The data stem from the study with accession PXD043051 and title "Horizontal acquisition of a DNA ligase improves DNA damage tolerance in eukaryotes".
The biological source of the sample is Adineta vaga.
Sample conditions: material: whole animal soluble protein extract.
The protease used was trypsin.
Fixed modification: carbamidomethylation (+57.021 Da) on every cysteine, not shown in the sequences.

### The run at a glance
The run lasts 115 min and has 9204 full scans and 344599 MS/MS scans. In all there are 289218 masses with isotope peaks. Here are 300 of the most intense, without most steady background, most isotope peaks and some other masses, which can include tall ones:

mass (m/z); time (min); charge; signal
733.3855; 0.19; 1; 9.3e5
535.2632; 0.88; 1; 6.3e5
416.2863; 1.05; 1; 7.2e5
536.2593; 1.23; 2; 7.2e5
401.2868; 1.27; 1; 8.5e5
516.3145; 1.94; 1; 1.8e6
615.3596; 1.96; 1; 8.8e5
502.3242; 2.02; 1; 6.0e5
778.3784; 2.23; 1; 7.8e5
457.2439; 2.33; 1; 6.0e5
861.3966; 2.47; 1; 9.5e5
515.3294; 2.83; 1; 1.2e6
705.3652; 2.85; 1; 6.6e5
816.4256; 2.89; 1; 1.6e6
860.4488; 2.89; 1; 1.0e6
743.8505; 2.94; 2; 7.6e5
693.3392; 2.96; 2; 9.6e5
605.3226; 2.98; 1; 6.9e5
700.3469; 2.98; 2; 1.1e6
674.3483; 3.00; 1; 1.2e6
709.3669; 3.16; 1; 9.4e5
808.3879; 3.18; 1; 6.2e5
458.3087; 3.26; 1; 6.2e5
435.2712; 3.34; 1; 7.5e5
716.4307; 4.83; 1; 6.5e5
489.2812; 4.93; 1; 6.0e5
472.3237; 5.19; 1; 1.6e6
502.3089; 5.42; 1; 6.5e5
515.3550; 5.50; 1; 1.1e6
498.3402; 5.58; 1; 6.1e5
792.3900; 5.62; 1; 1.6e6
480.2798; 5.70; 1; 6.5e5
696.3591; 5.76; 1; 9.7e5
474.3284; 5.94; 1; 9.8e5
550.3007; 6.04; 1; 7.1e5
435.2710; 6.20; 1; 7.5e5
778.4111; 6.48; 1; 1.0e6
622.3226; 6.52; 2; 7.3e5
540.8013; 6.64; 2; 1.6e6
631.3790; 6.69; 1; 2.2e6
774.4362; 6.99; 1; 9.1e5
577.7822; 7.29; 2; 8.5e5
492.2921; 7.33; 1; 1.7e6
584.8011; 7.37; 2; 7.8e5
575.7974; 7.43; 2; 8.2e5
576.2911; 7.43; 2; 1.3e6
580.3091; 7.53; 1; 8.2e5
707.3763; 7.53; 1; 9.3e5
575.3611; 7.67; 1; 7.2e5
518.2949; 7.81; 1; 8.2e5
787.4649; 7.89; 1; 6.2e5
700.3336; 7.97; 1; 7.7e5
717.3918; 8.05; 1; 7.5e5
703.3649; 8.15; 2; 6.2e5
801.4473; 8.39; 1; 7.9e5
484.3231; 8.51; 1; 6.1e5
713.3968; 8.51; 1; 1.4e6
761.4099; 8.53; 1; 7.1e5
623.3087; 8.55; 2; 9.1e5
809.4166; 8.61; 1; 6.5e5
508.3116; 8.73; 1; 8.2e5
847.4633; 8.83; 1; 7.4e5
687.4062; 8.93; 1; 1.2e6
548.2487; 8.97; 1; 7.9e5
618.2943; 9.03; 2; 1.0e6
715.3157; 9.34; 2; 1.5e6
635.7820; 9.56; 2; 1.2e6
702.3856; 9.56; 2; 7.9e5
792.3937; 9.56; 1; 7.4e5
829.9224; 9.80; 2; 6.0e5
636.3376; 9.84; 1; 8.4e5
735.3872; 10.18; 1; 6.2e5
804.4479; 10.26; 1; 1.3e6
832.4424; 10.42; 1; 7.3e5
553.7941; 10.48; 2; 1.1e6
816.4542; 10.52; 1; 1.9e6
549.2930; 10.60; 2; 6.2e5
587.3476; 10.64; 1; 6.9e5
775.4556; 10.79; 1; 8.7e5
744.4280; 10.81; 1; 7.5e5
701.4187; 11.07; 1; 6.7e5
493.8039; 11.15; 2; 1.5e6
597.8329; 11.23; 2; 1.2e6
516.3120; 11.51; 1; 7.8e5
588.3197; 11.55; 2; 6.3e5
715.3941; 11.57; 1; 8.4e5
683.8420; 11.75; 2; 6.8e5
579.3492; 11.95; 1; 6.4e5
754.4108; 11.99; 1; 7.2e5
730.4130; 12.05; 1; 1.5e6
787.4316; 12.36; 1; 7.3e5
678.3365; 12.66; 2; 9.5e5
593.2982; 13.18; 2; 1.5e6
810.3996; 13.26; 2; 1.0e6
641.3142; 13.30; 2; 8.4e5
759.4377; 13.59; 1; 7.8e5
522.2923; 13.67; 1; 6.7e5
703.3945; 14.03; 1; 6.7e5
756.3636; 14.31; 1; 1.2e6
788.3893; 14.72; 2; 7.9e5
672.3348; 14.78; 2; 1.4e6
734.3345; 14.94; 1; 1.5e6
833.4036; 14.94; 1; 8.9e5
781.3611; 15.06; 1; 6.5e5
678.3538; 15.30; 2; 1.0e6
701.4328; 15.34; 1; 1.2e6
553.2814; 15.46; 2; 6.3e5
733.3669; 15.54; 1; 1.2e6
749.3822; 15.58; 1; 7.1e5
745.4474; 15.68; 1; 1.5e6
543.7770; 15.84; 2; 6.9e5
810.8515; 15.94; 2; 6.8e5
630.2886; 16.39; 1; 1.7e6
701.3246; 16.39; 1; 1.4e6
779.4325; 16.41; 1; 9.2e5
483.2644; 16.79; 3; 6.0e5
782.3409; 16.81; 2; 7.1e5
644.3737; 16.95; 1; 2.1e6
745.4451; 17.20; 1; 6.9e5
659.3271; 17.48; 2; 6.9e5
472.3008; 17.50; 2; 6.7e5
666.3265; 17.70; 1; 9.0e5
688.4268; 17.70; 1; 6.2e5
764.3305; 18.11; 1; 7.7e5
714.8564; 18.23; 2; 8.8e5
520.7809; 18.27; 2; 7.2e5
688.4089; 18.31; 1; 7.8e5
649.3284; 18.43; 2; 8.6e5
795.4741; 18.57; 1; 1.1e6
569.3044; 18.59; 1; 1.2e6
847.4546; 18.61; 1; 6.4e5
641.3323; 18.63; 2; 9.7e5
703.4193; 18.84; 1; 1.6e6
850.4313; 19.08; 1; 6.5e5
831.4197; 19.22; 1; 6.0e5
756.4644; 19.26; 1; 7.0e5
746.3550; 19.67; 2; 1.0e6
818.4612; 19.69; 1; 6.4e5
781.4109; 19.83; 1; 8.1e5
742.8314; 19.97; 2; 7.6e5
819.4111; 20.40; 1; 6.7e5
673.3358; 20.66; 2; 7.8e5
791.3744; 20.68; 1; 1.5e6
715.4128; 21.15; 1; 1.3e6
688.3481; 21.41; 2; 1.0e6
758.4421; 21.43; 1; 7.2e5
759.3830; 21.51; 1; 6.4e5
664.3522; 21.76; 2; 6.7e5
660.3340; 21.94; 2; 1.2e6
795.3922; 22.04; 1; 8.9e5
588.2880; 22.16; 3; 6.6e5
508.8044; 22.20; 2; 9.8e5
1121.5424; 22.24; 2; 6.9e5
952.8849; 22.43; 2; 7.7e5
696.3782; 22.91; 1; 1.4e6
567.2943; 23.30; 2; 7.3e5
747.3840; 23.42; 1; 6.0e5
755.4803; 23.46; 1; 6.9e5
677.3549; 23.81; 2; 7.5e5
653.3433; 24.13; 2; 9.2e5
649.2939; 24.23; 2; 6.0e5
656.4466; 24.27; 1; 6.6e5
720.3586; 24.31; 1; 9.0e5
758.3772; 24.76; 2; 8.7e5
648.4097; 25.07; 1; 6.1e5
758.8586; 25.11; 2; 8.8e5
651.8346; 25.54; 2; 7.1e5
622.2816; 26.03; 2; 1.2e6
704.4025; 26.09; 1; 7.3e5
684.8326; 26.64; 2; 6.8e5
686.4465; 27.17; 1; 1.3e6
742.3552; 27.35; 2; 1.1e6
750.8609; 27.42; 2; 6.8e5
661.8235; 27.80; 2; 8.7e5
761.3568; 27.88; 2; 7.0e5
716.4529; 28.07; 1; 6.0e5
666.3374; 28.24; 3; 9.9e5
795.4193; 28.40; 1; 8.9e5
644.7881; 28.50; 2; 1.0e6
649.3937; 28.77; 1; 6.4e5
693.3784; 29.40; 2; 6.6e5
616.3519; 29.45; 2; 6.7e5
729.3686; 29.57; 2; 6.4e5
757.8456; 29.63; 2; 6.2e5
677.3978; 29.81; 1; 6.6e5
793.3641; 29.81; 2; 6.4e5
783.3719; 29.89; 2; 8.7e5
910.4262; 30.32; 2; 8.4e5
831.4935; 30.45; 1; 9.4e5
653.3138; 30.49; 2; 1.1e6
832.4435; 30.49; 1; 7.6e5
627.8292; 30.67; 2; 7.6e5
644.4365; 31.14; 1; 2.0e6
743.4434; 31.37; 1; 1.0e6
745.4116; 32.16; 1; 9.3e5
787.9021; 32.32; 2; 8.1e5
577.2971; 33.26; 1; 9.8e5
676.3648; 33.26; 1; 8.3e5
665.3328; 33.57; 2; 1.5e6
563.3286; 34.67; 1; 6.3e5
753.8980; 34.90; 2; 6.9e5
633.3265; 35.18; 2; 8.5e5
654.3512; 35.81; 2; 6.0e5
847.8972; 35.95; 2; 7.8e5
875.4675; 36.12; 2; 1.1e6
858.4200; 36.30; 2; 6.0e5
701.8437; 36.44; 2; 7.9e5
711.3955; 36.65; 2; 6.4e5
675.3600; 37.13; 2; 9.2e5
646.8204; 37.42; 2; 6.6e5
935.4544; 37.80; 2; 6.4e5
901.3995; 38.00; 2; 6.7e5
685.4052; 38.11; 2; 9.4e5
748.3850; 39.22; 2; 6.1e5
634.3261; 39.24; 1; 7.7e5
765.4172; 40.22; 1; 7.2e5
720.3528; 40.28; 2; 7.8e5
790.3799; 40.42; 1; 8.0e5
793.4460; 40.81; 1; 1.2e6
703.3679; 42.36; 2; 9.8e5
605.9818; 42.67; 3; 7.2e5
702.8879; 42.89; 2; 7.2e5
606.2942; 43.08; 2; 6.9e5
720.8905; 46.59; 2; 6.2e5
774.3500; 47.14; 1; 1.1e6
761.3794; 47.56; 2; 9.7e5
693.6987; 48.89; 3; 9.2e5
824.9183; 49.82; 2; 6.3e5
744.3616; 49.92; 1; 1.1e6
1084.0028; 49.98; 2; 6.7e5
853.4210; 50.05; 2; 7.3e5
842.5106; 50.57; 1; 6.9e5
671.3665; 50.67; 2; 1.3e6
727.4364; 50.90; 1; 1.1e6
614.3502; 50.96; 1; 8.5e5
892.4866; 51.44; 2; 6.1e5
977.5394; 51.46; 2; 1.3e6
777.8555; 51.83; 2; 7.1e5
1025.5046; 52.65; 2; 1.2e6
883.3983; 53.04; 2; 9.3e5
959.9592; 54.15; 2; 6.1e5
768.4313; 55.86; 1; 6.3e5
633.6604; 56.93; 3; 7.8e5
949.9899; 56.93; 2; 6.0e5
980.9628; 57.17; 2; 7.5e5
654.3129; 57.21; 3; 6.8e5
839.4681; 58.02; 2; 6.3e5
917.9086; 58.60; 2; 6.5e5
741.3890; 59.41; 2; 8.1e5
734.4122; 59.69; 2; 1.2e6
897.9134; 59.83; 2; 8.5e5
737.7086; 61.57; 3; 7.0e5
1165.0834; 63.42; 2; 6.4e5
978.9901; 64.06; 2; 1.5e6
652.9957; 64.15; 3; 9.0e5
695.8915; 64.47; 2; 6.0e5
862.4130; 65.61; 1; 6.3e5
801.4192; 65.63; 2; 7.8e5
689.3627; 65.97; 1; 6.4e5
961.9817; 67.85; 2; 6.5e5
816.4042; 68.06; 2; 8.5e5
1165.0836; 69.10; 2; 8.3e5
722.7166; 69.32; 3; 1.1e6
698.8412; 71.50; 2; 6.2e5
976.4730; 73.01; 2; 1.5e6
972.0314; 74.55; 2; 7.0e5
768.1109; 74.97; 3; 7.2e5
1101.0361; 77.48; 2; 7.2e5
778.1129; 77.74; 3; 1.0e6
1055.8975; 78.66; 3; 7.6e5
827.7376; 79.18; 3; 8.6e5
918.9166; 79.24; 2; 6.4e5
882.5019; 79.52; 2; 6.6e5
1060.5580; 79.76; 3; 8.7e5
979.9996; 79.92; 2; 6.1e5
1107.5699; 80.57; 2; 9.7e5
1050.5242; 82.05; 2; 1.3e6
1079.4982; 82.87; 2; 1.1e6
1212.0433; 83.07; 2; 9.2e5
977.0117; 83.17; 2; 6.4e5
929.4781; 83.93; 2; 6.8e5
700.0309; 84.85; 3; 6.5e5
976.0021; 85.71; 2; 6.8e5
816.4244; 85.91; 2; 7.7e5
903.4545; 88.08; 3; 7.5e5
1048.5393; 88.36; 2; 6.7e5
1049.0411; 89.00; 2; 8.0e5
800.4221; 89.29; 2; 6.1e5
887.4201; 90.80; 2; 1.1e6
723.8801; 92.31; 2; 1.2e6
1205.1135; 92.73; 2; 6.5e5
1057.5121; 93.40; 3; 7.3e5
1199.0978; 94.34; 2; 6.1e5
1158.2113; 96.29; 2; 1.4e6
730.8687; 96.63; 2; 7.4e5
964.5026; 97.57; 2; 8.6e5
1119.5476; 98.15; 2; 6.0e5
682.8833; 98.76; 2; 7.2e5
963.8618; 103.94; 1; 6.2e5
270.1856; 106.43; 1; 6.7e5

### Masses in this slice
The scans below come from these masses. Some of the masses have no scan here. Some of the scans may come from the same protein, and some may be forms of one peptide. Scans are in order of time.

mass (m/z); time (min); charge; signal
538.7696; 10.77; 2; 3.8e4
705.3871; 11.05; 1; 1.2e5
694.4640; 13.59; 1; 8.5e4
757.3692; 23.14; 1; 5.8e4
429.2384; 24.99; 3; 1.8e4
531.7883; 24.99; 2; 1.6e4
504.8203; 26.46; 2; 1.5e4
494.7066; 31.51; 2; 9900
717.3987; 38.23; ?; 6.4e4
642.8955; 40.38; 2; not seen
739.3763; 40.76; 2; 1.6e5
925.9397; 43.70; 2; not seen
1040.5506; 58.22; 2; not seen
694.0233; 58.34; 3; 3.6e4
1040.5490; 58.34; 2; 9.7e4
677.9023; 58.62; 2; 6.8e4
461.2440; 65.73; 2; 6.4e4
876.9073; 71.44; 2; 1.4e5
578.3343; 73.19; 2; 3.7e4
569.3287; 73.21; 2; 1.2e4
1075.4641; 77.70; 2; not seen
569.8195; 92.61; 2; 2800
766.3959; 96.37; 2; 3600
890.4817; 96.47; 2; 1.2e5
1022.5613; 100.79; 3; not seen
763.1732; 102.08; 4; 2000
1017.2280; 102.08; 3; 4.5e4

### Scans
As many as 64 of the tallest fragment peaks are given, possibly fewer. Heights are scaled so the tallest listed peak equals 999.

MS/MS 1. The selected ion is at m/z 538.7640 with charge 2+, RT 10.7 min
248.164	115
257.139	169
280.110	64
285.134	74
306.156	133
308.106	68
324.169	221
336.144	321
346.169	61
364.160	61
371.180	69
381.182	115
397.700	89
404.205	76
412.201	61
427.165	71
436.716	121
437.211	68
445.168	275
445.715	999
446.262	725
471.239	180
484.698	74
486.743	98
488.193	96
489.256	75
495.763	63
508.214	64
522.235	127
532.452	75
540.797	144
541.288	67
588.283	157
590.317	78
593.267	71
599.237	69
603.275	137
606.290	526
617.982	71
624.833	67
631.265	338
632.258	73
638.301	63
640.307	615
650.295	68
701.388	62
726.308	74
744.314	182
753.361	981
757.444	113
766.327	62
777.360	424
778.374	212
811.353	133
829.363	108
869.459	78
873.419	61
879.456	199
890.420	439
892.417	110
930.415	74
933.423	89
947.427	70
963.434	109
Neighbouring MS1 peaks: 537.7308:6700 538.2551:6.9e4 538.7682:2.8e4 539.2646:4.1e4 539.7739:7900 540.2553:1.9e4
Top candidate: SVHFCPTTK, probability 99%
Protein: DNA helicase (QVE165_LOCUS8420, A0A813Y9P7, Adineta steineri)
Labelled peaks: 248.164 = y2; 446.262 = y4; 606.290 = y5; 753.361 = y6; 890.420 = y7; 445.715 = y7^2; 324.169 = b3; 471.239 = b4; 631.265 = b5; 829.363 = b7; 930.415 = b8; 588.283 = y5-H2O; 436.716 = y7-H2O^2; 486.743 = y8-NH3^2; 306.156 = b3-H2O; 811.353 = b7-H2O; 603.275 = a5; 257.139 = int. HF-CO; 280.110 = int. FC-CO; 285.134 = int. HF; 308.106 = int. FC; 445.168 = int. HFC

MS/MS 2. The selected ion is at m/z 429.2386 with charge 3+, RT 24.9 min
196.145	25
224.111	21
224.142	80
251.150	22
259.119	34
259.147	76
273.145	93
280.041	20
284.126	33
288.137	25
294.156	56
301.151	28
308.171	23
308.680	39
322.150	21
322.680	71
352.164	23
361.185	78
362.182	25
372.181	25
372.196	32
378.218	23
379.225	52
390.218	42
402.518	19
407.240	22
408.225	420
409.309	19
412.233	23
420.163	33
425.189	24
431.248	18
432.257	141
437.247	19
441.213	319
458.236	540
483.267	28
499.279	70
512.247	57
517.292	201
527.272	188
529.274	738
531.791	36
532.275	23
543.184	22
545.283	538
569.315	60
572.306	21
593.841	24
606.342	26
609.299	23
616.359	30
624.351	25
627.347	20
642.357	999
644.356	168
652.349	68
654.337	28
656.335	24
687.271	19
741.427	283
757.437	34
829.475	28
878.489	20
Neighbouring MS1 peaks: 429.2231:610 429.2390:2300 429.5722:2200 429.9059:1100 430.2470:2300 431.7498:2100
Top candidate: QLPS[Dehydrated]HVLAPGER, probability 25% or anything else, probability 75%
Protein: DNA helicase (QVE165_LOCUS8420, A0A813Y9P7, Adineta steineri), if the peptide is right
Labelled peaks: 361.185 = y3; 458.236 = y4; 529.274 = y5; 642.357 = y6; 741.427 = y7; 878.489 = y8; 408.225 = b4; 545.283 = b5; 273.145 = b5^2; 644.356 = b6; 322.680 = b6^2; 757.437 = b7; 379.225 = b7^2; 441.213 = y4-NH3; 512.247 = y5-NH3; 624.351 = y6-H2O; 224.142 = b2-H2O; 390.218 = b4-H2O; 527.272 = b5-H2O; 483.267 = b10-NH3^2; 517.292 = a5; 616.359 = a6; 284.126 = int. PGE

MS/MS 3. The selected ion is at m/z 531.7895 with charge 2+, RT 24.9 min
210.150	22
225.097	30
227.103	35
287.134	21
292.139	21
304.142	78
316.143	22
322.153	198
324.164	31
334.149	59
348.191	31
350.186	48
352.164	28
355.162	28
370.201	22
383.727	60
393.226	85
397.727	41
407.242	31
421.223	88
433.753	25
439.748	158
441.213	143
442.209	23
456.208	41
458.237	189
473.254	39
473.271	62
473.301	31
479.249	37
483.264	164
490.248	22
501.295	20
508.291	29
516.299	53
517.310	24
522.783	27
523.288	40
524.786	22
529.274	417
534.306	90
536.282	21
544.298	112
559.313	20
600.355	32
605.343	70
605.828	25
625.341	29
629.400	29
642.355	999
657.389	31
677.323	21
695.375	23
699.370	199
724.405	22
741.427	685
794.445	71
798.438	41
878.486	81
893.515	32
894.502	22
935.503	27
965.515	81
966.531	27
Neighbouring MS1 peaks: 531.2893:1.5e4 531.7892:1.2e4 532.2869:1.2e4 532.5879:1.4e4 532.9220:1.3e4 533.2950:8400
Top candidate: PSHVLAPGER, probability 99%
Protein: DNA helicase (QVE165_LOCUS8420, A0A813Y9P7, Adineta steineri)
Labelled peaks: 458.237 = y4; 529.274 = y5; 642.355 = y6; 741.427 = y7; 878.486 = y8; 439.748 = y8^2; 965.515 = y9; 483.264 = y9^2; 322.153 = b3; 421.223 = b4; 534.306 = b5; 605.343 = b6; 287.134 = y2-NH3; 441.213 = y4-NH3; 724.405 = y7-NH3; 304.142 = b3-H2O; 516.299 = b5-H2O; 393.226 = a4; 522.783 = precursor-H2O^2; 225.097 = int. SH; 355.162 = int. APGE

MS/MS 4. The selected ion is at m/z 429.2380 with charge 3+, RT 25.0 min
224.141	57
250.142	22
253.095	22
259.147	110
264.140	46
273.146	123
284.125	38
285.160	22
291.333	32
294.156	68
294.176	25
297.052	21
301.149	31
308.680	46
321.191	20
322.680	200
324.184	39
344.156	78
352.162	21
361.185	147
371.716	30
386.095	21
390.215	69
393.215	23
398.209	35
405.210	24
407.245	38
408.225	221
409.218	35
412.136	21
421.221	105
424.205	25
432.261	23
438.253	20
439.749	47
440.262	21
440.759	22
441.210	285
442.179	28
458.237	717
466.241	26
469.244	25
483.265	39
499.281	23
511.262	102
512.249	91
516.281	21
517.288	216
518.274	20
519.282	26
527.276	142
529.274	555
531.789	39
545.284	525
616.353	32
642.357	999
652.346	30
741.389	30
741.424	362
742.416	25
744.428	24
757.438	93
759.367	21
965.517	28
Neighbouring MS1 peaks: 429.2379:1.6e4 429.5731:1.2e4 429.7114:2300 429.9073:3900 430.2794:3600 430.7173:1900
Top candidate: none found

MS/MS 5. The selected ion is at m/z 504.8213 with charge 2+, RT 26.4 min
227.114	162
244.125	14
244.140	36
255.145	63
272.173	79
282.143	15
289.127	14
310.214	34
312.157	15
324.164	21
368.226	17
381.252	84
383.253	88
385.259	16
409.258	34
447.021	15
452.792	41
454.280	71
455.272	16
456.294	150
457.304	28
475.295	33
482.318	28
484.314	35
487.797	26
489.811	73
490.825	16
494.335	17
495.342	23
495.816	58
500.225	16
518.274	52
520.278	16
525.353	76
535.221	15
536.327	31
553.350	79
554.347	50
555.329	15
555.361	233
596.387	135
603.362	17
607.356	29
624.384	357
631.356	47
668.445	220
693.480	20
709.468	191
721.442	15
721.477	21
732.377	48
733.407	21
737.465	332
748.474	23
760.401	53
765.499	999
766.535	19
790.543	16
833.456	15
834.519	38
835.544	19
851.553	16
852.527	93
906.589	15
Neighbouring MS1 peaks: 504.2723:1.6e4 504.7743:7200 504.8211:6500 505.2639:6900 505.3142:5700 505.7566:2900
Top candidate: SRPLVALPR, probability 99%
Protein: DNA helicase (QVE165_LOCUS8420, A0A813Y9P7, Adineta steineri)
Labelled peaks: 272.173 = y2; 385.259 = y3; 456.294 = y4; 555.361 = y5; 668.445 = y6; 765.499 = y7; 383.253 = y7^2; 244.140 = b2; 454.280 = b4; 553.350 = b5; 624.384 = b6; 737.465 = b7; 834.519 = b8; 255.145 = y2-NH3; 368.226 = y3-NH3; 748.474 = y7-NH3; 452.792 = y8-NH3^2; 227.114 = b2-NH3; 324.164 = b3-NH3; 536.327 = b5-NH3; 607.356 = b6-NH3; 409.258 = b8-NH3^2; 525.353 = a5; 596.387 = a6; 709.468 = a7; 495.816 = precursor-H2O^2; 310.214 = int. PLV; 381.252 = int. PLVA; 494.335 = int. PLVAL

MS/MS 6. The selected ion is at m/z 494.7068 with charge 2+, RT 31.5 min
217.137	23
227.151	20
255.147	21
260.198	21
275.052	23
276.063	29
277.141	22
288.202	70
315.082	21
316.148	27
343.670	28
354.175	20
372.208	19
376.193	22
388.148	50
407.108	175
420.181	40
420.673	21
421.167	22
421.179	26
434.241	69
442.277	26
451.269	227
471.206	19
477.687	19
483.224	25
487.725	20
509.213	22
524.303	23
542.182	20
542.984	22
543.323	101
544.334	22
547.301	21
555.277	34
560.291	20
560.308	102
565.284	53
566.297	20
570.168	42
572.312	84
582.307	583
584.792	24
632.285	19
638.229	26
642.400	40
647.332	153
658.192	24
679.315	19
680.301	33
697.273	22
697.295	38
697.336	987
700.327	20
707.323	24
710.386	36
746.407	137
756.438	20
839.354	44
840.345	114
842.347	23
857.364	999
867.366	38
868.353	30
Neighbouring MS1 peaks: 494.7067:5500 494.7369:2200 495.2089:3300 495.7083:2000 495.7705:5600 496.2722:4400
Top candidate: MCDMYLR, probability 99%
Protein: DNA helicase (QVE165_LOCUS8420, A0A813Y9P7, Adineta steineri)
Labelled peaks: 288.202 = y2; 451.269 = y3; 582.307 = y4; 697.336 = y5; 857.364 = y6; 407.108 = b3; 434.241 = y3-NH3; 565.284 = y4-NH3; 679.315 = y5-H2O; 680.301 = y5-NH3; 839.354 = y6-H2O; 840.345 = y6-NH3; 420.181 = y6-H2O^2; 420.673 = y6-NH3^2; 276.063 = int. CD; 570.168 = int. CDMY

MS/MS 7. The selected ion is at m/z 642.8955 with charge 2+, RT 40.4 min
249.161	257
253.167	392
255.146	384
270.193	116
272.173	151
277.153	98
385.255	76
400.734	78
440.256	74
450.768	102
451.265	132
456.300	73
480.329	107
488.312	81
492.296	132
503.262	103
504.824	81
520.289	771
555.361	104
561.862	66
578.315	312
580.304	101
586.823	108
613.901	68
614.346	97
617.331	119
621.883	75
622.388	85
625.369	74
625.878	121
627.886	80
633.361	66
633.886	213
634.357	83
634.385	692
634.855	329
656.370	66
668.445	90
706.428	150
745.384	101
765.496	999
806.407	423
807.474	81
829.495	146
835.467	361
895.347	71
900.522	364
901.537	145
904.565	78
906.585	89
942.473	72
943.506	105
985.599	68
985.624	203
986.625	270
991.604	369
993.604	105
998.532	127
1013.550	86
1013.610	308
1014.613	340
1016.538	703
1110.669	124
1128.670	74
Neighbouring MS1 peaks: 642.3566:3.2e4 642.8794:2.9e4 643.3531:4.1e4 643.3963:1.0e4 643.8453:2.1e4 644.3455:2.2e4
Relative to scan 5, the neutral mass is about 276.15 Da heavier. Recurring here: scan 5's y2, y3, y4, y5, y6 and y7. Shifted by that mass: scan 5's b2 to 520.289 (b4 here), b5 to 829.495 (b7 here), b6 to 900.522 (b8 here), b7 to 1013.610 (b9 here), b8 to 1110.669 (b10 here).
Top candidate: YISRPLVALPR, probability 99%
Protein: DNA helicase (QVE165_LOCUS8420, A0A813Y9P7, Adineta steineri)
Labelled peaks: 272.173 = y2; 385.255 = y3; 456.300 = y4; 555.361 = y5; 668.445 = y6; 765.496 = y7; 504.824 = y9^2; 277.153 = b2; 520.289 = b4; 617.331 = b5; 829.495 = b7; 900.522 = b8; 450.768 = b8^2; 1013.610 = b9; 1110.669 = b10; 255.146 = y2-NH3; 904.565 = y8-NH3; 991.604 = y9-NH3; 503.262 = b4-NH3; 249.161 = a2; 492.296 = a4; 985.624 = a9; 633.886 = precursor-H2O^2; 634.385 = precursor-NH3^2; 1014.613 = b9 isotope
Another precursor seems to contribute: IRPLPEEYLR, charge 2, m/z 643.37; its peaks: 270.193 = b2; 451.265 = y3; 480.329 = b4; 580.304 = y4; 706.428 = b6; 806.407 = y6; 835.467 = b7; 998.532 = b8; 1016.538 = y8

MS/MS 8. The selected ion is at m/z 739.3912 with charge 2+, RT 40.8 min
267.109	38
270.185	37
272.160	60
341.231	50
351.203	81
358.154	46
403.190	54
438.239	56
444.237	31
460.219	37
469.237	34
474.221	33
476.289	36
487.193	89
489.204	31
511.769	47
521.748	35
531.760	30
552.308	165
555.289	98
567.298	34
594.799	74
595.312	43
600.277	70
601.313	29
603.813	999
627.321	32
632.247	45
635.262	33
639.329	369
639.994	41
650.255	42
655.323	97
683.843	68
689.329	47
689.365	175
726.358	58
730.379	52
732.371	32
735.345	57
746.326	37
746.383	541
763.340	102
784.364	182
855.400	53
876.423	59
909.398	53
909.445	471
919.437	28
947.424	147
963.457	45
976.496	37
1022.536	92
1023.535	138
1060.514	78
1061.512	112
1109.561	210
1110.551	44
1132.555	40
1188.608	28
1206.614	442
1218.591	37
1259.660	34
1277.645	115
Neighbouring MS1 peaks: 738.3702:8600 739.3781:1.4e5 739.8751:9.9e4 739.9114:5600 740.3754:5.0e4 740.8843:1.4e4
Top candidate: SIAPSIYGHEYIK, probability 99%
Protein: DNA helicase (QVE165_LOCUS8420, A0A813Y9P7, Adineta steineri)
Labelled peaks: 552.308 = y4; 689.365 = y5; 746.383 = y6; 909.445 = y7; 1022.536 = y8; 511.769 = y8^2; 1109.561 = y9; 555.289 = y9^2; 1206.614 = y10; 603.813 = y10^2; 1277.645 = y11; 639.329 = y11^2; 272.160 = b3; 1218.591 = b11; 1188.608 = y10-H2O; 594.799 = y10-H2O^2; 1259.660 = y11-H2O; 351.203 = b4-H2O; 438.239 = b5-H2O; 730.379 = precursor-H2O^2; 267.109 = int. HE; 358.154 = int. YGH; 487.193 = int. YGHE; 655.323 = int. PSIYGH

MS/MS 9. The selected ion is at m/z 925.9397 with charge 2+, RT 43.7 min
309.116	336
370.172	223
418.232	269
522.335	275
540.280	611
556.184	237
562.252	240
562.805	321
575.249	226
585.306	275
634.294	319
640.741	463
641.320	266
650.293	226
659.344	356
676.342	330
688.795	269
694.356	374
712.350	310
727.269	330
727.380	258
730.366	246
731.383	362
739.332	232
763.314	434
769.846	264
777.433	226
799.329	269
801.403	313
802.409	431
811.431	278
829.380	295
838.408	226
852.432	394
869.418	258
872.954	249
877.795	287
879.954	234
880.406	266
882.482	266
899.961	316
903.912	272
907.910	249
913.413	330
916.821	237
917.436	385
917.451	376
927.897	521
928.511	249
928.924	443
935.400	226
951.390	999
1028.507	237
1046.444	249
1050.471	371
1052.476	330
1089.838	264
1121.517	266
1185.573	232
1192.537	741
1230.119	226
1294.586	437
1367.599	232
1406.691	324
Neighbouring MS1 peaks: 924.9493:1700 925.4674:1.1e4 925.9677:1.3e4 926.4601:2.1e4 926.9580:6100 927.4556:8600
Top candidate: GSSGVGLTAAVTSDAETGDR, probability 90%
Protein: DNA helicase (QVE165_LOCUS8420, A0A813Y9P7, Adineta steineri)
Labelled peaks: 763.314 = y7; 951.390 = y9; 1050.471 = y10; 1121.517 = y11; 1192.537 = y12; 1406.691 = y14; 659.344 = b8; 730.366 = b9; 801.403 = b10; 370.172 = b5-H2O; 540.280 = b7-H2O; 641.320 = b8-H2O; 712.350 = b9-H2O; 882.482 = b11-H2O; 1185.573 = b14-H2O; 917.436 = precursor-NH3^2

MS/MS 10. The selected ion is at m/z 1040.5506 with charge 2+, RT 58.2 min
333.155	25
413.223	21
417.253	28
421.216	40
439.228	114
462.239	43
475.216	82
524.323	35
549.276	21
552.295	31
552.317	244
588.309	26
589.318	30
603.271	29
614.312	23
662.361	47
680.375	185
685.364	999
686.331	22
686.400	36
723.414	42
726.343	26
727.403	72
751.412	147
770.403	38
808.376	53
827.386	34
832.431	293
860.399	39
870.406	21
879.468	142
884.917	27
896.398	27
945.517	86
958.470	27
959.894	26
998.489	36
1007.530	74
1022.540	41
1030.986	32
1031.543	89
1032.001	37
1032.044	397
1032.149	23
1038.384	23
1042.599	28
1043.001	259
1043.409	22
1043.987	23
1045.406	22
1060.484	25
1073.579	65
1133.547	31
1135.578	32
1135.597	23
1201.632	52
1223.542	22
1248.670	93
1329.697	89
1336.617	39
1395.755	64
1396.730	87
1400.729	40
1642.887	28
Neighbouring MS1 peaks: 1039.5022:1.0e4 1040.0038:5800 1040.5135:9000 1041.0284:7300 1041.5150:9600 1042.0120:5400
Top candidate: HSTLLQAQQQLFPGNELR, probability 99%
Protein: DNA helicase (QVE165_LOCUS8420, A0A813Y9P7, Adineta steineri)
Labelled peaks: 417.253 = y3; 588.309 = y5; 685.364 = y6; 832.431 = y7; 945.517 = y8; 1073.579 = y9; 1201.632 = y10; 1329.697 = y11; 1400.729 = y12; 439.228 = b4; 552.317 = b5; 680.375 = b6; 751.412 = b7; 879.468 = b8; 1007.530 = b9; 1135.578 = b10; 1248.670 = b11; 1395.755 = b12; 421.216 = b4-H2O; 662.361 = b6-H2O; 524.323 = a5; 723.414 = a7; 1031.543 = precursor-H2O^2; 1032.044 = precursor-NH3^2

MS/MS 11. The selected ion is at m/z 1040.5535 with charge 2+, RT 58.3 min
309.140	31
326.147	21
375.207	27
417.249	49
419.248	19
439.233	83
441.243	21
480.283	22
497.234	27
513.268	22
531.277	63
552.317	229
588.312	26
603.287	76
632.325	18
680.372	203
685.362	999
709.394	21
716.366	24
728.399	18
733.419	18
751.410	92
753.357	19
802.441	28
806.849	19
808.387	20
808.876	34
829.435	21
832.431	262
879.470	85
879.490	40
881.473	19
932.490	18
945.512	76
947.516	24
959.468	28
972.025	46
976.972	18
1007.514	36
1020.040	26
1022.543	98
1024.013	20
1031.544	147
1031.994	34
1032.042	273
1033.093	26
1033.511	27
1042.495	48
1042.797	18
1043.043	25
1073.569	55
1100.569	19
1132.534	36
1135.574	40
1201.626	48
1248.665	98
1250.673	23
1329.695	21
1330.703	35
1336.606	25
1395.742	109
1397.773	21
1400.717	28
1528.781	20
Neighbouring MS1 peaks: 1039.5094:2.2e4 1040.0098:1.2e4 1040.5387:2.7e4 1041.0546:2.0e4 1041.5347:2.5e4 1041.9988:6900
The same precursor as scan 10 and at about the same time. The peaks in common include that scan's y5, y6, y7, y8, y9, y10, y11 and y12.
Top candidate: HSTLLQAQQQLFPGNELR, probability 99%
Protein: DNA helicase (QVE165_LOCUS8420, A0A813Y9P7, Adineta steineri)
Labelled peaks: 417.249 = y3; 588.312 = y5; 685.362 = y6; 832.431 = y7; 945.512 = y8; 1073.569 = y9; 1201.626 = y10; 1329.695 = y11; 1400.717 = y12; 1528.781 = y13; 972.025 = y17^2; 326.147 = b3; 439.233 = b4; 552.317 = b5; 680.372 = b6; 751.410 = b7; 879.470 = b8; 1007.514 = b9; 1135.574 = b10; 1248.665 = b11; 1395.742 = b12; 1031.544 = precursor-H2O^2; 1032.042 = precursor-NH3^2; 441.243 = int. LQAQ; 1330.703 = y11 isotope

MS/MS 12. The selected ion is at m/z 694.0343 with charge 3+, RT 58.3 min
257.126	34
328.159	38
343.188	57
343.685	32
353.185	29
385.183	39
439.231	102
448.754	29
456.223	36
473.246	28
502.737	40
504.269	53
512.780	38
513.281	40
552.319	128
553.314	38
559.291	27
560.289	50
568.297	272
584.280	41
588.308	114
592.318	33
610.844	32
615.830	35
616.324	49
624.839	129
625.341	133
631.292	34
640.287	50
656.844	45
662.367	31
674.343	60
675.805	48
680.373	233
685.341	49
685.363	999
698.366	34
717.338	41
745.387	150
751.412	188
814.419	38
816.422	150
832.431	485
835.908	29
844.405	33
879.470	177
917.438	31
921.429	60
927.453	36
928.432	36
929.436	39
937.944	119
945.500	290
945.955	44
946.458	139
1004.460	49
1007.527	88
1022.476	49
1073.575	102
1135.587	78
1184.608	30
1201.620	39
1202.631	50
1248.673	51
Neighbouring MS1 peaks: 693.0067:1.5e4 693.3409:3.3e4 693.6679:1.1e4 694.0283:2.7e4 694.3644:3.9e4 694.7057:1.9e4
The same neutral mass as scan 10, at another charge and at about the same time. Recurring here: scan 10's b8, b9, b10, b11, y5, y6, y7 and y9.
Top candidate: HSTLLQAQQQLFPGNELR, probability 99%
Protein: DNA helicase (QVE165_LOCUS8420, A0A813Y9P7, Adineta steineri)
Labelled peaks: 588.308 = y5; 685.363 = y6; 343.188 = y6^2; 832.431 = y7; 1073.575 = y9; 439.231 = b4; 552.319 = b5; 680.373 = b6; 751.412 = b7; 879.470 = b8; 1007.527 = b9; 504.269 = b9^2; 1135.587 = b10; 568.297 = b10^2; 1248.673 = b11; 624.839 = b11^2; 698.366 = b12^2; 513.281 = y4-H2O; 814.419 = y7-H2O; 1184.608 = y10-NH3; 592.318 = y10-H2O^2; 662.367 = b6-H2O; 559.291 = b10-H2O^2; 615.830 = b11-H2O^2; 616.324 = b11-NH3^2; 257.126 = int. QQ; 328.159 = int. QAQ; 385.183 = int. QQQ; 456.223 = int. QAQQ; 625.341 = b11^2 isotope

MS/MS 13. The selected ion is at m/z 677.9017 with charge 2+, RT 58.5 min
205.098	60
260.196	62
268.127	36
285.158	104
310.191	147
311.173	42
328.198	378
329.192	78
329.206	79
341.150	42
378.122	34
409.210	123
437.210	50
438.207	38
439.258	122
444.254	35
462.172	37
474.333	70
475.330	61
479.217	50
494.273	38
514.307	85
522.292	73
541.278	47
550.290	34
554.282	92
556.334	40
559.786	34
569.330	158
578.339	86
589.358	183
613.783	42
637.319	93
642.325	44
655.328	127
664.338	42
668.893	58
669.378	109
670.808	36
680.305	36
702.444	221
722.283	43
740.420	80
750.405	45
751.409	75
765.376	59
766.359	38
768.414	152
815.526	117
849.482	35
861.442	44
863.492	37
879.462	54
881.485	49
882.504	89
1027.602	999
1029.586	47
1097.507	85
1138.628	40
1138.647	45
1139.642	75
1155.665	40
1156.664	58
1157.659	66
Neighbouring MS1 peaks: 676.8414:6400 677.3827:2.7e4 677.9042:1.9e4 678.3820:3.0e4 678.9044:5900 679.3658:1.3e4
Top candidate: AKQPDLIDTILK, probability 99%
Protein: DNA helicase (QVE165_LOCUS8420, A0A813Y9P7, Adineta steineri)
Labelled peaks: 260.196 = y2; 474.333 = y4; 589.358 = y5; 702.444 = y6; 815.526 = y7; 1027.602 = y9; 514.307 = y9^2; 1155.665 = y10; 578.339 = y10^2; 328.198 = b3; 881.485 = b8; 1138.628 = y10-NH3; 569.330 = y10-H2O^2; 310.191 = b3-H2O; 311.173 = b3-NH3; 668.893 = precursor-H2O^2; 669.378 = precursor-NH3^2; 341.150 = int. QPD; 439.258 = int. PDLI; 554.282 = int. PDLID; 655.328 = int. PDLIDT

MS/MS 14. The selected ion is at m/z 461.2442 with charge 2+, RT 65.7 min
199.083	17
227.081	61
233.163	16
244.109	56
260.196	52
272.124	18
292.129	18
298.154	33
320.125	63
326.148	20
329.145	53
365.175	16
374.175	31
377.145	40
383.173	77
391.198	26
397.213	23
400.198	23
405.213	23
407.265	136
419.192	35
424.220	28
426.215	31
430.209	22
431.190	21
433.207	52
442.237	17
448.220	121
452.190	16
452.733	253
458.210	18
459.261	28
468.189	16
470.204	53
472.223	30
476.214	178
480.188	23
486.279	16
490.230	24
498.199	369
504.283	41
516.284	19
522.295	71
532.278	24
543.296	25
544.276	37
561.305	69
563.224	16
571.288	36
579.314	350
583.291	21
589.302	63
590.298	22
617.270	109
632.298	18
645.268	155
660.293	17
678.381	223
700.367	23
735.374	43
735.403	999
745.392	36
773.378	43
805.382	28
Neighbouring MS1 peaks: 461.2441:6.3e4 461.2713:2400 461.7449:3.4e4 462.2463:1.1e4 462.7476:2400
Top candidate: WGVGDFIK, probability 99%
Protein: DNA helicase (QVE165_LOCUS8420, A0A813Y9P7, Adineta steineri)
Labelled peaks: 260.196 = y2; 407.265 = y3; 522.295 = y4; 579.314 = y5; 678.381 = y6; 735.403 = y7; 244.109 = b2; 400.198 = b4; 504.283 = y4-H2O; 561.305 = y5-H2O; 452.733 = precursor-NH3^2; 272.124 = int. VGD; 320.125 = int. GDF; 329.145 = int. GVGD; 419.192 = int. VGDF; 433.207 = int. GDFI

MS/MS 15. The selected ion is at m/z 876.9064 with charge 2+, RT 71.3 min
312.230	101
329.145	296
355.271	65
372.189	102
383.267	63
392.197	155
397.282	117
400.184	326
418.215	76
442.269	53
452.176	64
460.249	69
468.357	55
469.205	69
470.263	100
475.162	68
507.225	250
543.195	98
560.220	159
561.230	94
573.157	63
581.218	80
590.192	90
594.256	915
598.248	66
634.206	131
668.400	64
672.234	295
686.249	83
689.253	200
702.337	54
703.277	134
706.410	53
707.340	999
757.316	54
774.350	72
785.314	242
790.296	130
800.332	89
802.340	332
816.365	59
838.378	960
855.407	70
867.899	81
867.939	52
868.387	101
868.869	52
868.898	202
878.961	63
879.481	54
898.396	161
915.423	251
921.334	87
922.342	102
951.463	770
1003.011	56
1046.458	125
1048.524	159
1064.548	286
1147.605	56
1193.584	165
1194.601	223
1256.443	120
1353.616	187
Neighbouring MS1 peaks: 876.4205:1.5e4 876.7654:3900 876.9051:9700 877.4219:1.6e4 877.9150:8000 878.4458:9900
Top candidate: VDNACELLMLSDNMK, probability 99%
Protein: DNA helicase (QVE165_LOCUS8420, A0A813Y9P7, Adineta steineri)
Labelled peaks: 392.197 = y3; 507.225 = y4; 594.256 = y5; 707.340 = y6; 838.378 = y7; 951.463 = y8; 1064.548 = y9; 1193.584 = y10; 1353.616 = y11; 329.145 = b3; 400.184 = b4; 560.220 = b5; 689.253 = b6; 802.340 = b7; 915.423 = b8; 1046.458 = b9; 543.195 = b5-NH3; 672.234 = b6-NH3; 785.314 = b7-NH3; 898.396 = b8-NH3; 372.189 = a4; 774.350 = a7; 867.899 = precursor-H2O^2; 868.387 = precursor-NH3^2; 475.162 = int. NACE

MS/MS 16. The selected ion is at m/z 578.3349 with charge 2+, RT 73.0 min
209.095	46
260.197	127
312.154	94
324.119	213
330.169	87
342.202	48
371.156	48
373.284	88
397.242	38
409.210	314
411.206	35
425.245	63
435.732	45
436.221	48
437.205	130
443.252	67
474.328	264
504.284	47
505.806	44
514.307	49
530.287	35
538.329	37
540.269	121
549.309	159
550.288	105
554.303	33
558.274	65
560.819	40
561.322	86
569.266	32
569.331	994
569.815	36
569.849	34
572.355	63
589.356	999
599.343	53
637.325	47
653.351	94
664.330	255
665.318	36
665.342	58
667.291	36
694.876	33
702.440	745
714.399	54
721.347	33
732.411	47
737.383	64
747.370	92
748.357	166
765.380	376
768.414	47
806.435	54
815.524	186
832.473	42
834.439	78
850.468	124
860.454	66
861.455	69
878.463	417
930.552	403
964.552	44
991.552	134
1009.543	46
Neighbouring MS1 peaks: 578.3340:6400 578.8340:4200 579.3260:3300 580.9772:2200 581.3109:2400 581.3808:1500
Against scan 13, the neutral mass is about 199.13 Da lighter. Shared peaks include scan 13's y2, y4, y5, y6, y7 and y9^2.
Top candidate: QPDLIDTILK, probability 99%
Protein: DNA helicase (QVE165_LOCUS8420, A0A813Y9P7, Adineta steineri)
Labelled peaks: 260.197 = y2; 373.284 = y3; 474.328 = y4; 589.356 = y5; 702.440 = y6; 815.524 = y7; 930.552 = y8; 514.307 = y9^2; 209.095 = b2-NH3; 324.119 = b3-NH3; 436.221 = b4-H2O; 437.205 = b4-NH3; 549.309 = b5-H2O; 550.288 = b5-NH3; 664.330 = b6-H2O; 665.318 = b6-NH3; 765.380 = b7-H2O; 878.463 = b8-H2O; 991.552 = b9-H2O; 569.331 = precursor-H2O^2; 312.154 = int. IDT-H2O; 330.169 = int. IDT; 342.202 = int. DLI; 443.252 = int. LIDT

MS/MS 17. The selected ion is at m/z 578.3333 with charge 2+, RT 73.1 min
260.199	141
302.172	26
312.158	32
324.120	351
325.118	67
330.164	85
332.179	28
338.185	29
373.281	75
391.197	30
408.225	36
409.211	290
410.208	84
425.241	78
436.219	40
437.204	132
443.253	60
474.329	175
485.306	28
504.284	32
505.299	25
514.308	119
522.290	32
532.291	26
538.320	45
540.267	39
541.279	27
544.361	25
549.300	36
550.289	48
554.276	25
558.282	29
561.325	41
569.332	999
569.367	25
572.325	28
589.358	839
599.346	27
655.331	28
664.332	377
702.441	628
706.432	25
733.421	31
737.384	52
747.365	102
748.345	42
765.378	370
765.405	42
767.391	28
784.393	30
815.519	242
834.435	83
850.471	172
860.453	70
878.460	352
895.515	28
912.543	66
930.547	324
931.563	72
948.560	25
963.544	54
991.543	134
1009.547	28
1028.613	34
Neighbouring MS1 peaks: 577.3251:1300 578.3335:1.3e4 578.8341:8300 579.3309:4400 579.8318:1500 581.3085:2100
The same precursor as scan 16 and at about the same time. Recurring here: that scan's y2, y3, y4, y5, y6, y7, y8 and y9^2.
Top candidate: QPDLIDTILK, probability 99%
Protein: DNA helicase (QVE165_LOCUS8420, A0A813Y9P7, Adineta steineri)
Labelled peaks: 260.199 = y2; 373.281 = y3; 474.329 = y4; 589.358 = y5; 702.441 = y6; 815.519 = y7; 930.547 = y8; 514.308 = y9^2; 1009.547 = b9; 572.325 = y5-NH3; 912.543 = y8-H2O; 505.299 = y9-H2O^2; 324.120 = b3-NH3; 436.219 = b4-H2O; 437.204 = b4-NH3; 549.300 = b5-H2O; 550.289 = b5-NH3; 664.332 = b6-H2O; 765.378 = b7-H2O; 878.460 = b8-H2O; 991.543 = b9-H2O; 569.332 = precursor-H2O^2; 312.158 = int. IDT-H2O; 330.164 = int. IDT; 443.253 = int. LIDT; 655.331 = int. PDLIDT

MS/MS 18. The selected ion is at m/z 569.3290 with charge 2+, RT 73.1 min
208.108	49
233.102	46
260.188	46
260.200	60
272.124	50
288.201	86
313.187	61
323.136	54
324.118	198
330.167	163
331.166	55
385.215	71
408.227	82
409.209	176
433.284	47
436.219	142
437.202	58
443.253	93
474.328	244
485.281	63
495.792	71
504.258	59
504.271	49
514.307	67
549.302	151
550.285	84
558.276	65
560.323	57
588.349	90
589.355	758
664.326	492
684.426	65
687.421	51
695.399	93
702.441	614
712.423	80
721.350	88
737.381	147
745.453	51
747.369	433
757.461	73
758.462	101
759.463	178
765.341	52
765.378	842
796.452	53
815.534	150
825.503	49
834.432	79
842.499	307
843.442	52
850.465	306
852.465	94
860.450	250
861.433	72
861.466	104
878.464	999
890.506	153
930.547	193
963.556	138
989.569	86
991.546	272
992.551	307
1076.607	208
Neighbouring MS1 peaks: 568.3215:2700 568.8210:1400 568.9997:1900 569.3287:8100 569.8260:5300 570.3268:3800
Top candidate: unknown

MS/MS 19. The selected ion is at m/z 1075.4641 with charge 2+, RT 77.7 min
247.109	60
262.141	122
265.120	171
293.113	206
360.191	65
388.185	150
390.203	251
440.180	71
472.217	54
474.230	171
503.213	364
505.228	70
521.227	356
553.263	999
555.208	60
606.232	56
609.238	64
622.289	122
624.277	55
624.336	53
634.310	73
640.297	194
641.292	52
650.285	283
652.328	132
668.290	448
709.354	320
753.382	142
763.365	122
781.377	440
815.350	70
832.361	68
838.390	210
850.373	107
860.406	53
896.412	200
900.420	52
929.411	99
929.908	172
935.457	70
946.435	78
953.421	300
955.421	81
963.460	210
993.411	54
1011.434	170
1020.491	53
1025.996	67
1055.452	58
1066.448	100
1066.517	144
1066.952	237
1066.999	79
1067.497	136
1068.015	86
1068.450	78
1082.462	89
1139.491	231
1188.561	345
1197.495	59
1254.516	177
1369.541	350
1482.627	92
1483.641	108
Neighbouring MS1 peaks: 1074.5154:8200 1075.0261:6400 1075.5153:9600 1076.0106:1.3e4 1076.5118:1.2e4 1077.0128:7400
Top candidate: EYLDFLDDGEDEGVYQDK, probability 99%
Protein: DNA helicase (QVE165_LOCUS8420, A0A813Y9P7, Adineta steineri)
Labelled peaks: 262.141 = y2; 390.203 = y3; 553.263 = y4; 652.328 = y5; 709.354 = y6; 838.390 = y7; 953.421 = y8; 1082.462 = y9; 1139.491 = y10; 1254.516 = y11; 1369.541 = y12; 1482.627 = y13; 815.350 = y14^2; 929.411 = y16^2; 293.113 = b2; 521.227 = b4; 668.290 = b5; 781.377 = b6; 896.412 = b7; 1011.434 = b8; 1068.450 = b9; 1197.495 = b10; 634.310 = y5-H2O; 388.185 = b3-H2O; 503.213 = b4-H2O; 650.285 = b5-H2O; 763.365 = b6-H2O; 993.411 = b8-H2O; 265.120 = a2; 640.297 = a5; 753.382 = a6; 1066.448 = precursor-H2O^2; 1066.952 = precursor-NH3^2; 929.908 = y16^2 isotope; 1483.641 = y13 isotope

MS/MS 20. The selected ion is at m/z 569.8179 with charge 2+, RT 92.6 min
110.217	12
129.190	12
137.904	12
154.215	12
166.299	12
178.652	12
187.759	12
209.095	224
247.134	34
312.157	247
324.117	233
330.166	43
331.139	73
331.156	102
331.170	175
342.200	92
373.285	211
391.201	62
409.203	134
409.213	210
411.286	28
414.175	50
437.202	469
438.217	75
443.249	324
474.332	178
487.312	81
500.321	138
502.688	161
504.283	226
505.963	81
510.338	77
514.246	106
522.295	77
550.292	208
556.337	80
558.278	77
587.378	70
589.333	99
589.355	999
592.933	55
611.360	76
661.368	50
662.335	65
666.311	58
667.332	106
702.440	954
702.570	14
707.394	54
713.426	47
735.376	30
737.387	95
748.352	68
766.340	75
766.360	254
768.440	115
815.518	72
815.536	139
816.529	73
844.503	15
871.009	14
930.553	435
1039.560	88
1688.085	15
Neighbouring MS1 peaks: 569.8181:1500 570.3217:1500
Against scan 17, the neutral mass is about 17.03 Da lighter. Recurring here: that scan's y3, y4, y5, y6, y7 and y8.
Top candidate: [Gln->pyro-Glu]-QPDLIDTILK, probability 90%
Protein: DNA helicase (QVE165_LOCUS8420, A0A813Y9P7, Adineta steineri)
Labelled peaks: 373.285 = y3; 474.332 = y4; 589.355 = y5; 702.440 = y6; 815.518 = y7; 930.553 = y8; 209.095 = b2; 324.117 = b3; 437.202 = b4; 550.292 = b5; 766.360 = b7; 748.352 = b7-H2O; 522.295 = a5; 312.157 = int. IDT-H2O; 330.166 = int. IDT; 342.200 = int. DLI; 443.249 = int. LIDT

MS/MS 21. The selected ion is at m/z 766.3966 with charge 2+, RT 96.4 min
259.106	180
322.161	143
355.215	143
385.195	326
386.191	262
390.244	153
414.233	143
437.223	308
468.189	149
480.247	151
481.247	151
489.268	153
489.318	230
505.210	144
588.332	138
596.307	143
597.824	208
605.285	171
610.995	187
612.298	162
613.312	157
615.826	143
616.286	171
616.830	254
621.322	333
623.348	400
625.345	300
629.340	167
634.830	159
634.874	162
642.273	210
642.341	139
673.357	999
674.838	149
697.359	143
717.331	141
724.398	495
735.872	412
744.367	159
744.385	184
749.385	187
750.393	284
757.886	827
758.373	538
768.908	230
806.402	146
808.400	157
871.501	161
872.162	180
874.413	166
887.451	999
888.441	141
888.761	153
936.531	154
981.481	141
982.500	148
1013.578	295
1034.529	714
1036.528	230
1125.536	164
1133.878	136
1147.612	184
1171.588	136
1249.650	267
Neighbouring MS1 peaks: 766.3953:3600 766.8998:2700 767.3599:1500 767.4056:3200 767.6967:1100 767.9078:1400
Top candidate: WPTLFYTAYLEK, probability 99%
Protein: DNA helicase (QVE165_LOCUS8420, A0A813Y9P7, Adineta steineri)
Labelled peaks: 623.348 = y5; 724.398 = y6; 887.451 = y7; 1034.529 = y8; 1147.612 = y9; 673.357 = y11^2; 385.195 = b3; 808.400 = b6; 615.826 = y10-H2O^2; 1125.536 = b9-H2O; 757.886 = precursor-NH3^2

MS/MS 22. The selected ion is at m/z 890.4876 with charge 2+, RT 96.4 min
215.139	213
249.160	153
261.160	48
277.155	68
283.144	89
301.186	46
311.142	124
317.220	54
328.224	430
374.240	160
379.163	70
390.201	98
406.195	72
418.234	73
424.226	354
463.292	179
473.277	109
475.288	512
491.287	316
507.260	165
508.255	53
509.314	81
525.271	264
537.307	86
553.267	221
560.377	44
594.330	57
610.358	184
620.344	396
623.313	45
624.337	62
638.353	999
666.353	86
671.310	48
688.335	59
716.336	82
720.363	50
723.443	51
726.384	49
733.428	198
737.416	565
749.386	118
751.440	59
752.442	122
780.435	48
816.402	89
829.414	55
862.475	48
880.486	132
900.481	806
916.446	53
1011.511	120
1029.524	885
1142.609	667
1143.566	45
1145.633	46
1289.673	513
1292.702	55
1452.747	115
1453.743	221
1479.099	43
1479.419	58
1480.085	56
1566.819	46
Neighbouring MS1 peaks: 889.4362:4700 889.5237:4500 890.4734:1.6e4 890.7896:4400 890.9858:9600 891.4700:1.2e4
Top candidate: TILYFLEYVYTGGIK, probability 99%
Protein: DNA helicase (QVE165_LOCUS8420, A0A813Y9P7, Adineta steineri)
Labelled peaks: 317.220 = y3; 374.240 = y4; 475.288 = y5; 737.416 = y7; 900.481 = y8; 1029.524 = y9; 1289.673 = y11; 1452.747 = y12; 215.139 = b2; 328.224 = b3; 491.287 = b4; 638.353 = b5; 751.440 = b6; 880.486 = b7; 1142.609 = b9; 1011.511 = y9-H2O; 473.277 = b4-H2O; 620.344 = b5-H2O; 733.428 = b6-H2O; 862.475 = b7-H2O; 463.292 = a4; 610.358 = a5; 723.443 = a6; 249.160 = int. LY-CO; 261.160 = int. FL; 277.155 = int. LY; 379.163 = int. YTGG; 390.201 = int. FLE; 406.195 = int. LEY; 424.226 = int. LYF; 537.307 = int. ILYF; 553.267 = int. YFLE

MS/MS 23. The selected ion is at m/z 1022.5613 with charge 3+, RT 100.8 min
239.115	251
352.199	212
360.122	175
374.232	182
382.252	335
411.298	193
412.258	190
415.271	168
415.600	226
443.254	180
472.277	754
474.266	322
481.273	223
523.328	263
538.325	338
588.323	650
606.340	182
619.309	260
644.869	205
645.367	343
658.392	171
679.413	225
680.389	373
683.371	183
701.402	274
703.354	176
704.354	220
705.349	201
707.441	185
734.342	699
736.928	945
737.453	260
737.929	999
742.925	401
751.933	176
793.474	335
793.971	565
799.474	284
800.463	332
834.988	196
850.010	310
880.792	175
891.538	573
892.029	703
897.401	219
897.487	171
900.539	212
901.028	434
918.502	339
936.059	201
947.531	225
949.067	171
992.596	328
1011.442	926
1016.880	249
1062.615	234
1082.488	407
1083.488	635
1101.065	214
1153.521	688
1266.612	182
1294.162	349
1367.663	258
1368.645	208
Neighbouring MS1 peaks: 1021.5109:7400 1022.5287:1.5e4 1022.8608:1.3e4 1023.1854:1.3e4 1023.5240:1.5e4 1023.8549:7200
Top candidate: LALPGAAISHTLVIDLLTIAANYDM[Oxidation]PDLK, probability 99%
Protein: DNA helicase (QVE165_LOCUS8420, A0A813Y9P7, Adineta steineri)
Labelled peaks: 472.277 = y4; 619.309 = y5; 734.342 = y6; 897.401 = y7; 1011.442 = y8; 1082.488 = y9; 1153.521 = y10; 1266.612 = y11; 1367.663 = y12; 523.328 = b6; 707.441 = b8; 679.413 = b14^2; 736.928 = b15^2; 793.474 = b16^2; 850.010 = b17^2; 900.539 = b18^2; 992.596 = b20^2; 891.538 = b18-H2O^2; 1016.880 = precursor-NH3^3; 352.199 = int. HTL; 360.122 = int. DM[Oxidation]P; 443.254 = int. DLLT; 793.971 = b16^2 isotope

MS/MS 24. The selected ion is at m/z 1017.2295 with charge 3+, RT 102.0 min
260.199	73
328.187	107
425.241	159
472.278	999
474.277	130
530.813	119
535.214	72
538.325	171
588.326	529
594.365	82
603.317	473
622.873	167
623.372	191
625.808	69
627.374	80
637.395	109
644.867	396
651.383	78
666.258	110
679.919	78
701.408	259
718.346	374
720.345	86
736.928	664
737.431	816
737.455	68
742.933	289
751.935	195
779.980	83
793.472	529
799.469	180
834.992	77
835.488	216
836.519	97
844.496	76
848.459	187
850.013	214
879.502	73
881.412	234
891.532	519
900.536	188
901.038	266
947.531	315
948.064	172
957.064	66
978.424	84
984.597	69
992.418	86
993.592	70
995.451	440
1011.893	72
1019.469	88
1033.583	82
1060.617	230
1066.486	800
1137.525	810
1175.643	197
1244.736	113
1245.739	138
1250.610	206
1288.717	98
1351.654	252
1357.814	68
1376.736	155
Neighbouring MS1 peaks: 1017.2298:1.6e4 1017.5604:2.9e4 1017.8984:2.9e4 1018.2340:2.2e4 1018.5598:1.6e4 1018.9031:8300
Compared with scan 23, this peptide measures about 16.00 Da lighter. The peaks in common include that scan's b15^2, b16^2, b17^2, b18^2 and y4. Shifted by that mass: scan 23's y5 to 603.317, y6 to 718.346, y7 to 881.412, y8 to 995.451, y9 to 1066.486.
Top candidate: LALPGAAISHTLVIDLLTIAANYDMPDLK, probability 99%
Protein: DNA helicase (QVE165_LOCUS8420, A0A813Y9P7, Adineta steineri)
Labelled peaks: 260.199 = y2; 472.278 = y4; 603.317 = y5; 718.346 = y6; 881.412 = y7; 995.451 = y8; 1066.486 = y9; 1137.525 = y10; 1250.610 = y11; 625.808 = y11^2; 1351.654 = y12; 1376.736 = y26^2; 594.365 = b7; 1244.736 = b13; 622.873 = b13^2; 1357.814 = b14; 736.928 = b15^2; 793.472 = b16^2; 850.013 = b17^2; 900.536 = b18^2; 978.424 = y8-NH3; 891.532 = b18-H2O^2; 328.187 = int. VID; 623.372 = b13^2 isotope; 737.431 = b15^2 isotope; 901.038 = b18^2 isotope; 1245.739 = b13 isotope

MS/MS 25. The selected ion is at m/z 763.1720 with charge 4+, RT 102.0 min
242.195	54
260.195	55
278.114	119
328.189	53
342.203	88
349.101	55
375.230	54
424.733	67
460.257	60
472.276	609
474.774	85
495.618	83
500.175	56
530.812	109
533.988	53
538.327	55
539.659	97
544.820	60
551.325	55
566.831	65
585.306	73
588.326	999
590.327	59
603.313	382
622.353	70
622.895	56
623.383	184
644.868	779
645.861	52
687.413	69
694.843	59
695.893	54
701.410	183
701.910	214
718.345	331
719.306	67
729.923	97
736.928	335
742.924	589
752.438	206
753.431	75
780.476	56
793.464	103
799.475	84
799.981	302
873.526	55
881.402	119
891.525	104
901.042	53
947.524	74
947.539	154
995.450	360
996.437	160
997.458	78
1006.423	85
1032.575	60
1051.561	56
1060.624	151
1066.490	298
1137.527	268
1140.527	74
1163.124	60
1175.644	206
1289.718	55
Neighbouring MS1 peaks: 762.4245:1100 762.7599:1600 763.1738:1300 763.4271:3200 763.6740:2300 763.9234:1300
Same neutral mass as scan 24, in a different charge state and at about the same time. Recurring here: that scan's y2, y4, y5, y6, y7, y8, y9 and y10.
Top candidate: LALPGAAISHTLVIDLLTIAANYDMPDLK, probability 90%
Protein: DNA helicase (QVE165_LOCUS8420, A0A813Y9P7, Adineta steineri)
Labelled peaks: 260.195 = y2; 375.230 = y3; 472.276 = y4; 603.313 = y5; 718.345 = y6; 881.402 = y7; 995.450 = y8; 1066.490 = y9; 1137.527 = y10; 1032.575 = b11; 736.928 = b15^2; 793.464 = b16^2; 1289.718 = b25^2; 585.306 = y5-H2O; 1051.561 = y19-NH3^2; 1163.124 = y21-H2O^2; 891.525 = b18-H2O^2; 328.189 = int. VID; 342.203 = int. IDL

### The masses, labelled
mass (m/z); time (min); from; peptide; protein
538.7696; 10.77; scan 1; SVHFCPTTK; DNA helicase (A0A813Y9P7)
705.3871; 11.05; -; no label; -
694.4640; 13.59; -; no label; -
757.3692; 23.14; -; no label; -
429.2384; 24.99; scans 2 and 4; QLPS[Dehydrated]HVLAPGER (only a guess); DNA helicase (A0A813Y9P7), if the peptide is right
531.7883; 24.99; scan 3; PSHVLAPGER; DNA helicase (A0A813Y9P7)
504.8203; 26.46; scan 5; SRPLVALPR; DNA helicase (A0A813Y9P7)
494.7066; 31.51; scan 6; MCDMYLR; DNA helicase (A0A813Y9P7)
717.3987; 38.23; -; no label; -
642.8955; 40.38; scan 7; YISRPLVALPR; DNA helicase (A0A813Y9P7)
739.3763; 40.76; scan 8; SIAPSIYGHEYIK; DNA helicase (A0A813Y9P7)
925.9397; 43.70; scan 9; GSSGVGLTAAVTSDAETGDR; DNA helicase (A0A813Y9P7)
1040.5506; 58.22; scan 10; HSTLLQAQQQLFPGNELR; DNA helicase (A0A813Y9P7)
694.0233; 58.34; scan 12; HSTLLQAQQQLFPGNELR; DNA helicase (A0A813Y9P7)
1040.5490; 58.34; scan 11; HSTLLQAQQQLFPGNELR; DNA helicase (A0A813Y9P7)
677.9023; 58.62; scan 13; AKQPDLIDTILK; DNA helicase (A0A813Y9P7)
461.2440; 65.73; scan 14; WGVGDFIK; DNA helicase (A0A813Y9P7)
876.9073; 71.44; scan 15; VDNACELLMLSDNMK; DNA helicase (A0A813Y9P7)
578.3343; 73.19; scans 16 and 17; QPDLIDTILK; DNA helicase (A0A813Y9P7)
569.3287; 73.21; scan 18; no label; -
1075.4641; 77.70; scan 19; EYLDFLDDGEDEGVYQDK; DNA helicase (A0A813Y9P7)
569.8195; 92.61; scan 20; [Gln->pyro-Glu]-QPDLIDTILK; DNA helicase (A0A813Y9P7)
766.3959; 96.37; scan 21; WPTLFYTAYLEK; DNA helicase (A0A813Y9P7)
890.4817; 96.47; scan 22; TILYFLEYVYTGGIK; DNA helicase (A0A813Y9P7)
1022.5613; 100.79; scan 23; LALPGAAISHTLVIDLLTIAANYDM[Oxidation]PDLK; DNA helicase (A0A813Y9P7)
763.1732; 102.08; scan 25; LALPGAAISHTLVIDLLTIAANYDMPDLK; DNA helicase (A0A813Y9P7)
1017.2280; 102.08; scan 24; LALPGAAISHTLVIDLLTIAANYDMPDLK; DNA helicase (A0A813Y9P7)

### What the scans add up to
- Scans 1, 3, 5, 6, 7, 8, 9, 10, 11, 12, 13, 14, 15, 16, 17, 19, 20, 21, 22, 23, 24 and 25: 16 peptides of DNA helicase (QVE165_LOCUS8420, A0A813Y9P7, Adineta steineri). These scans cover residues 455-490, 508-518, 538-549, 551-557, 645-659, 661-689, 702-716, 746-757, 778-795, 904-912, 1062-1074 and 1132-1151 of its 1343 residues. Scan 2 may belong here too.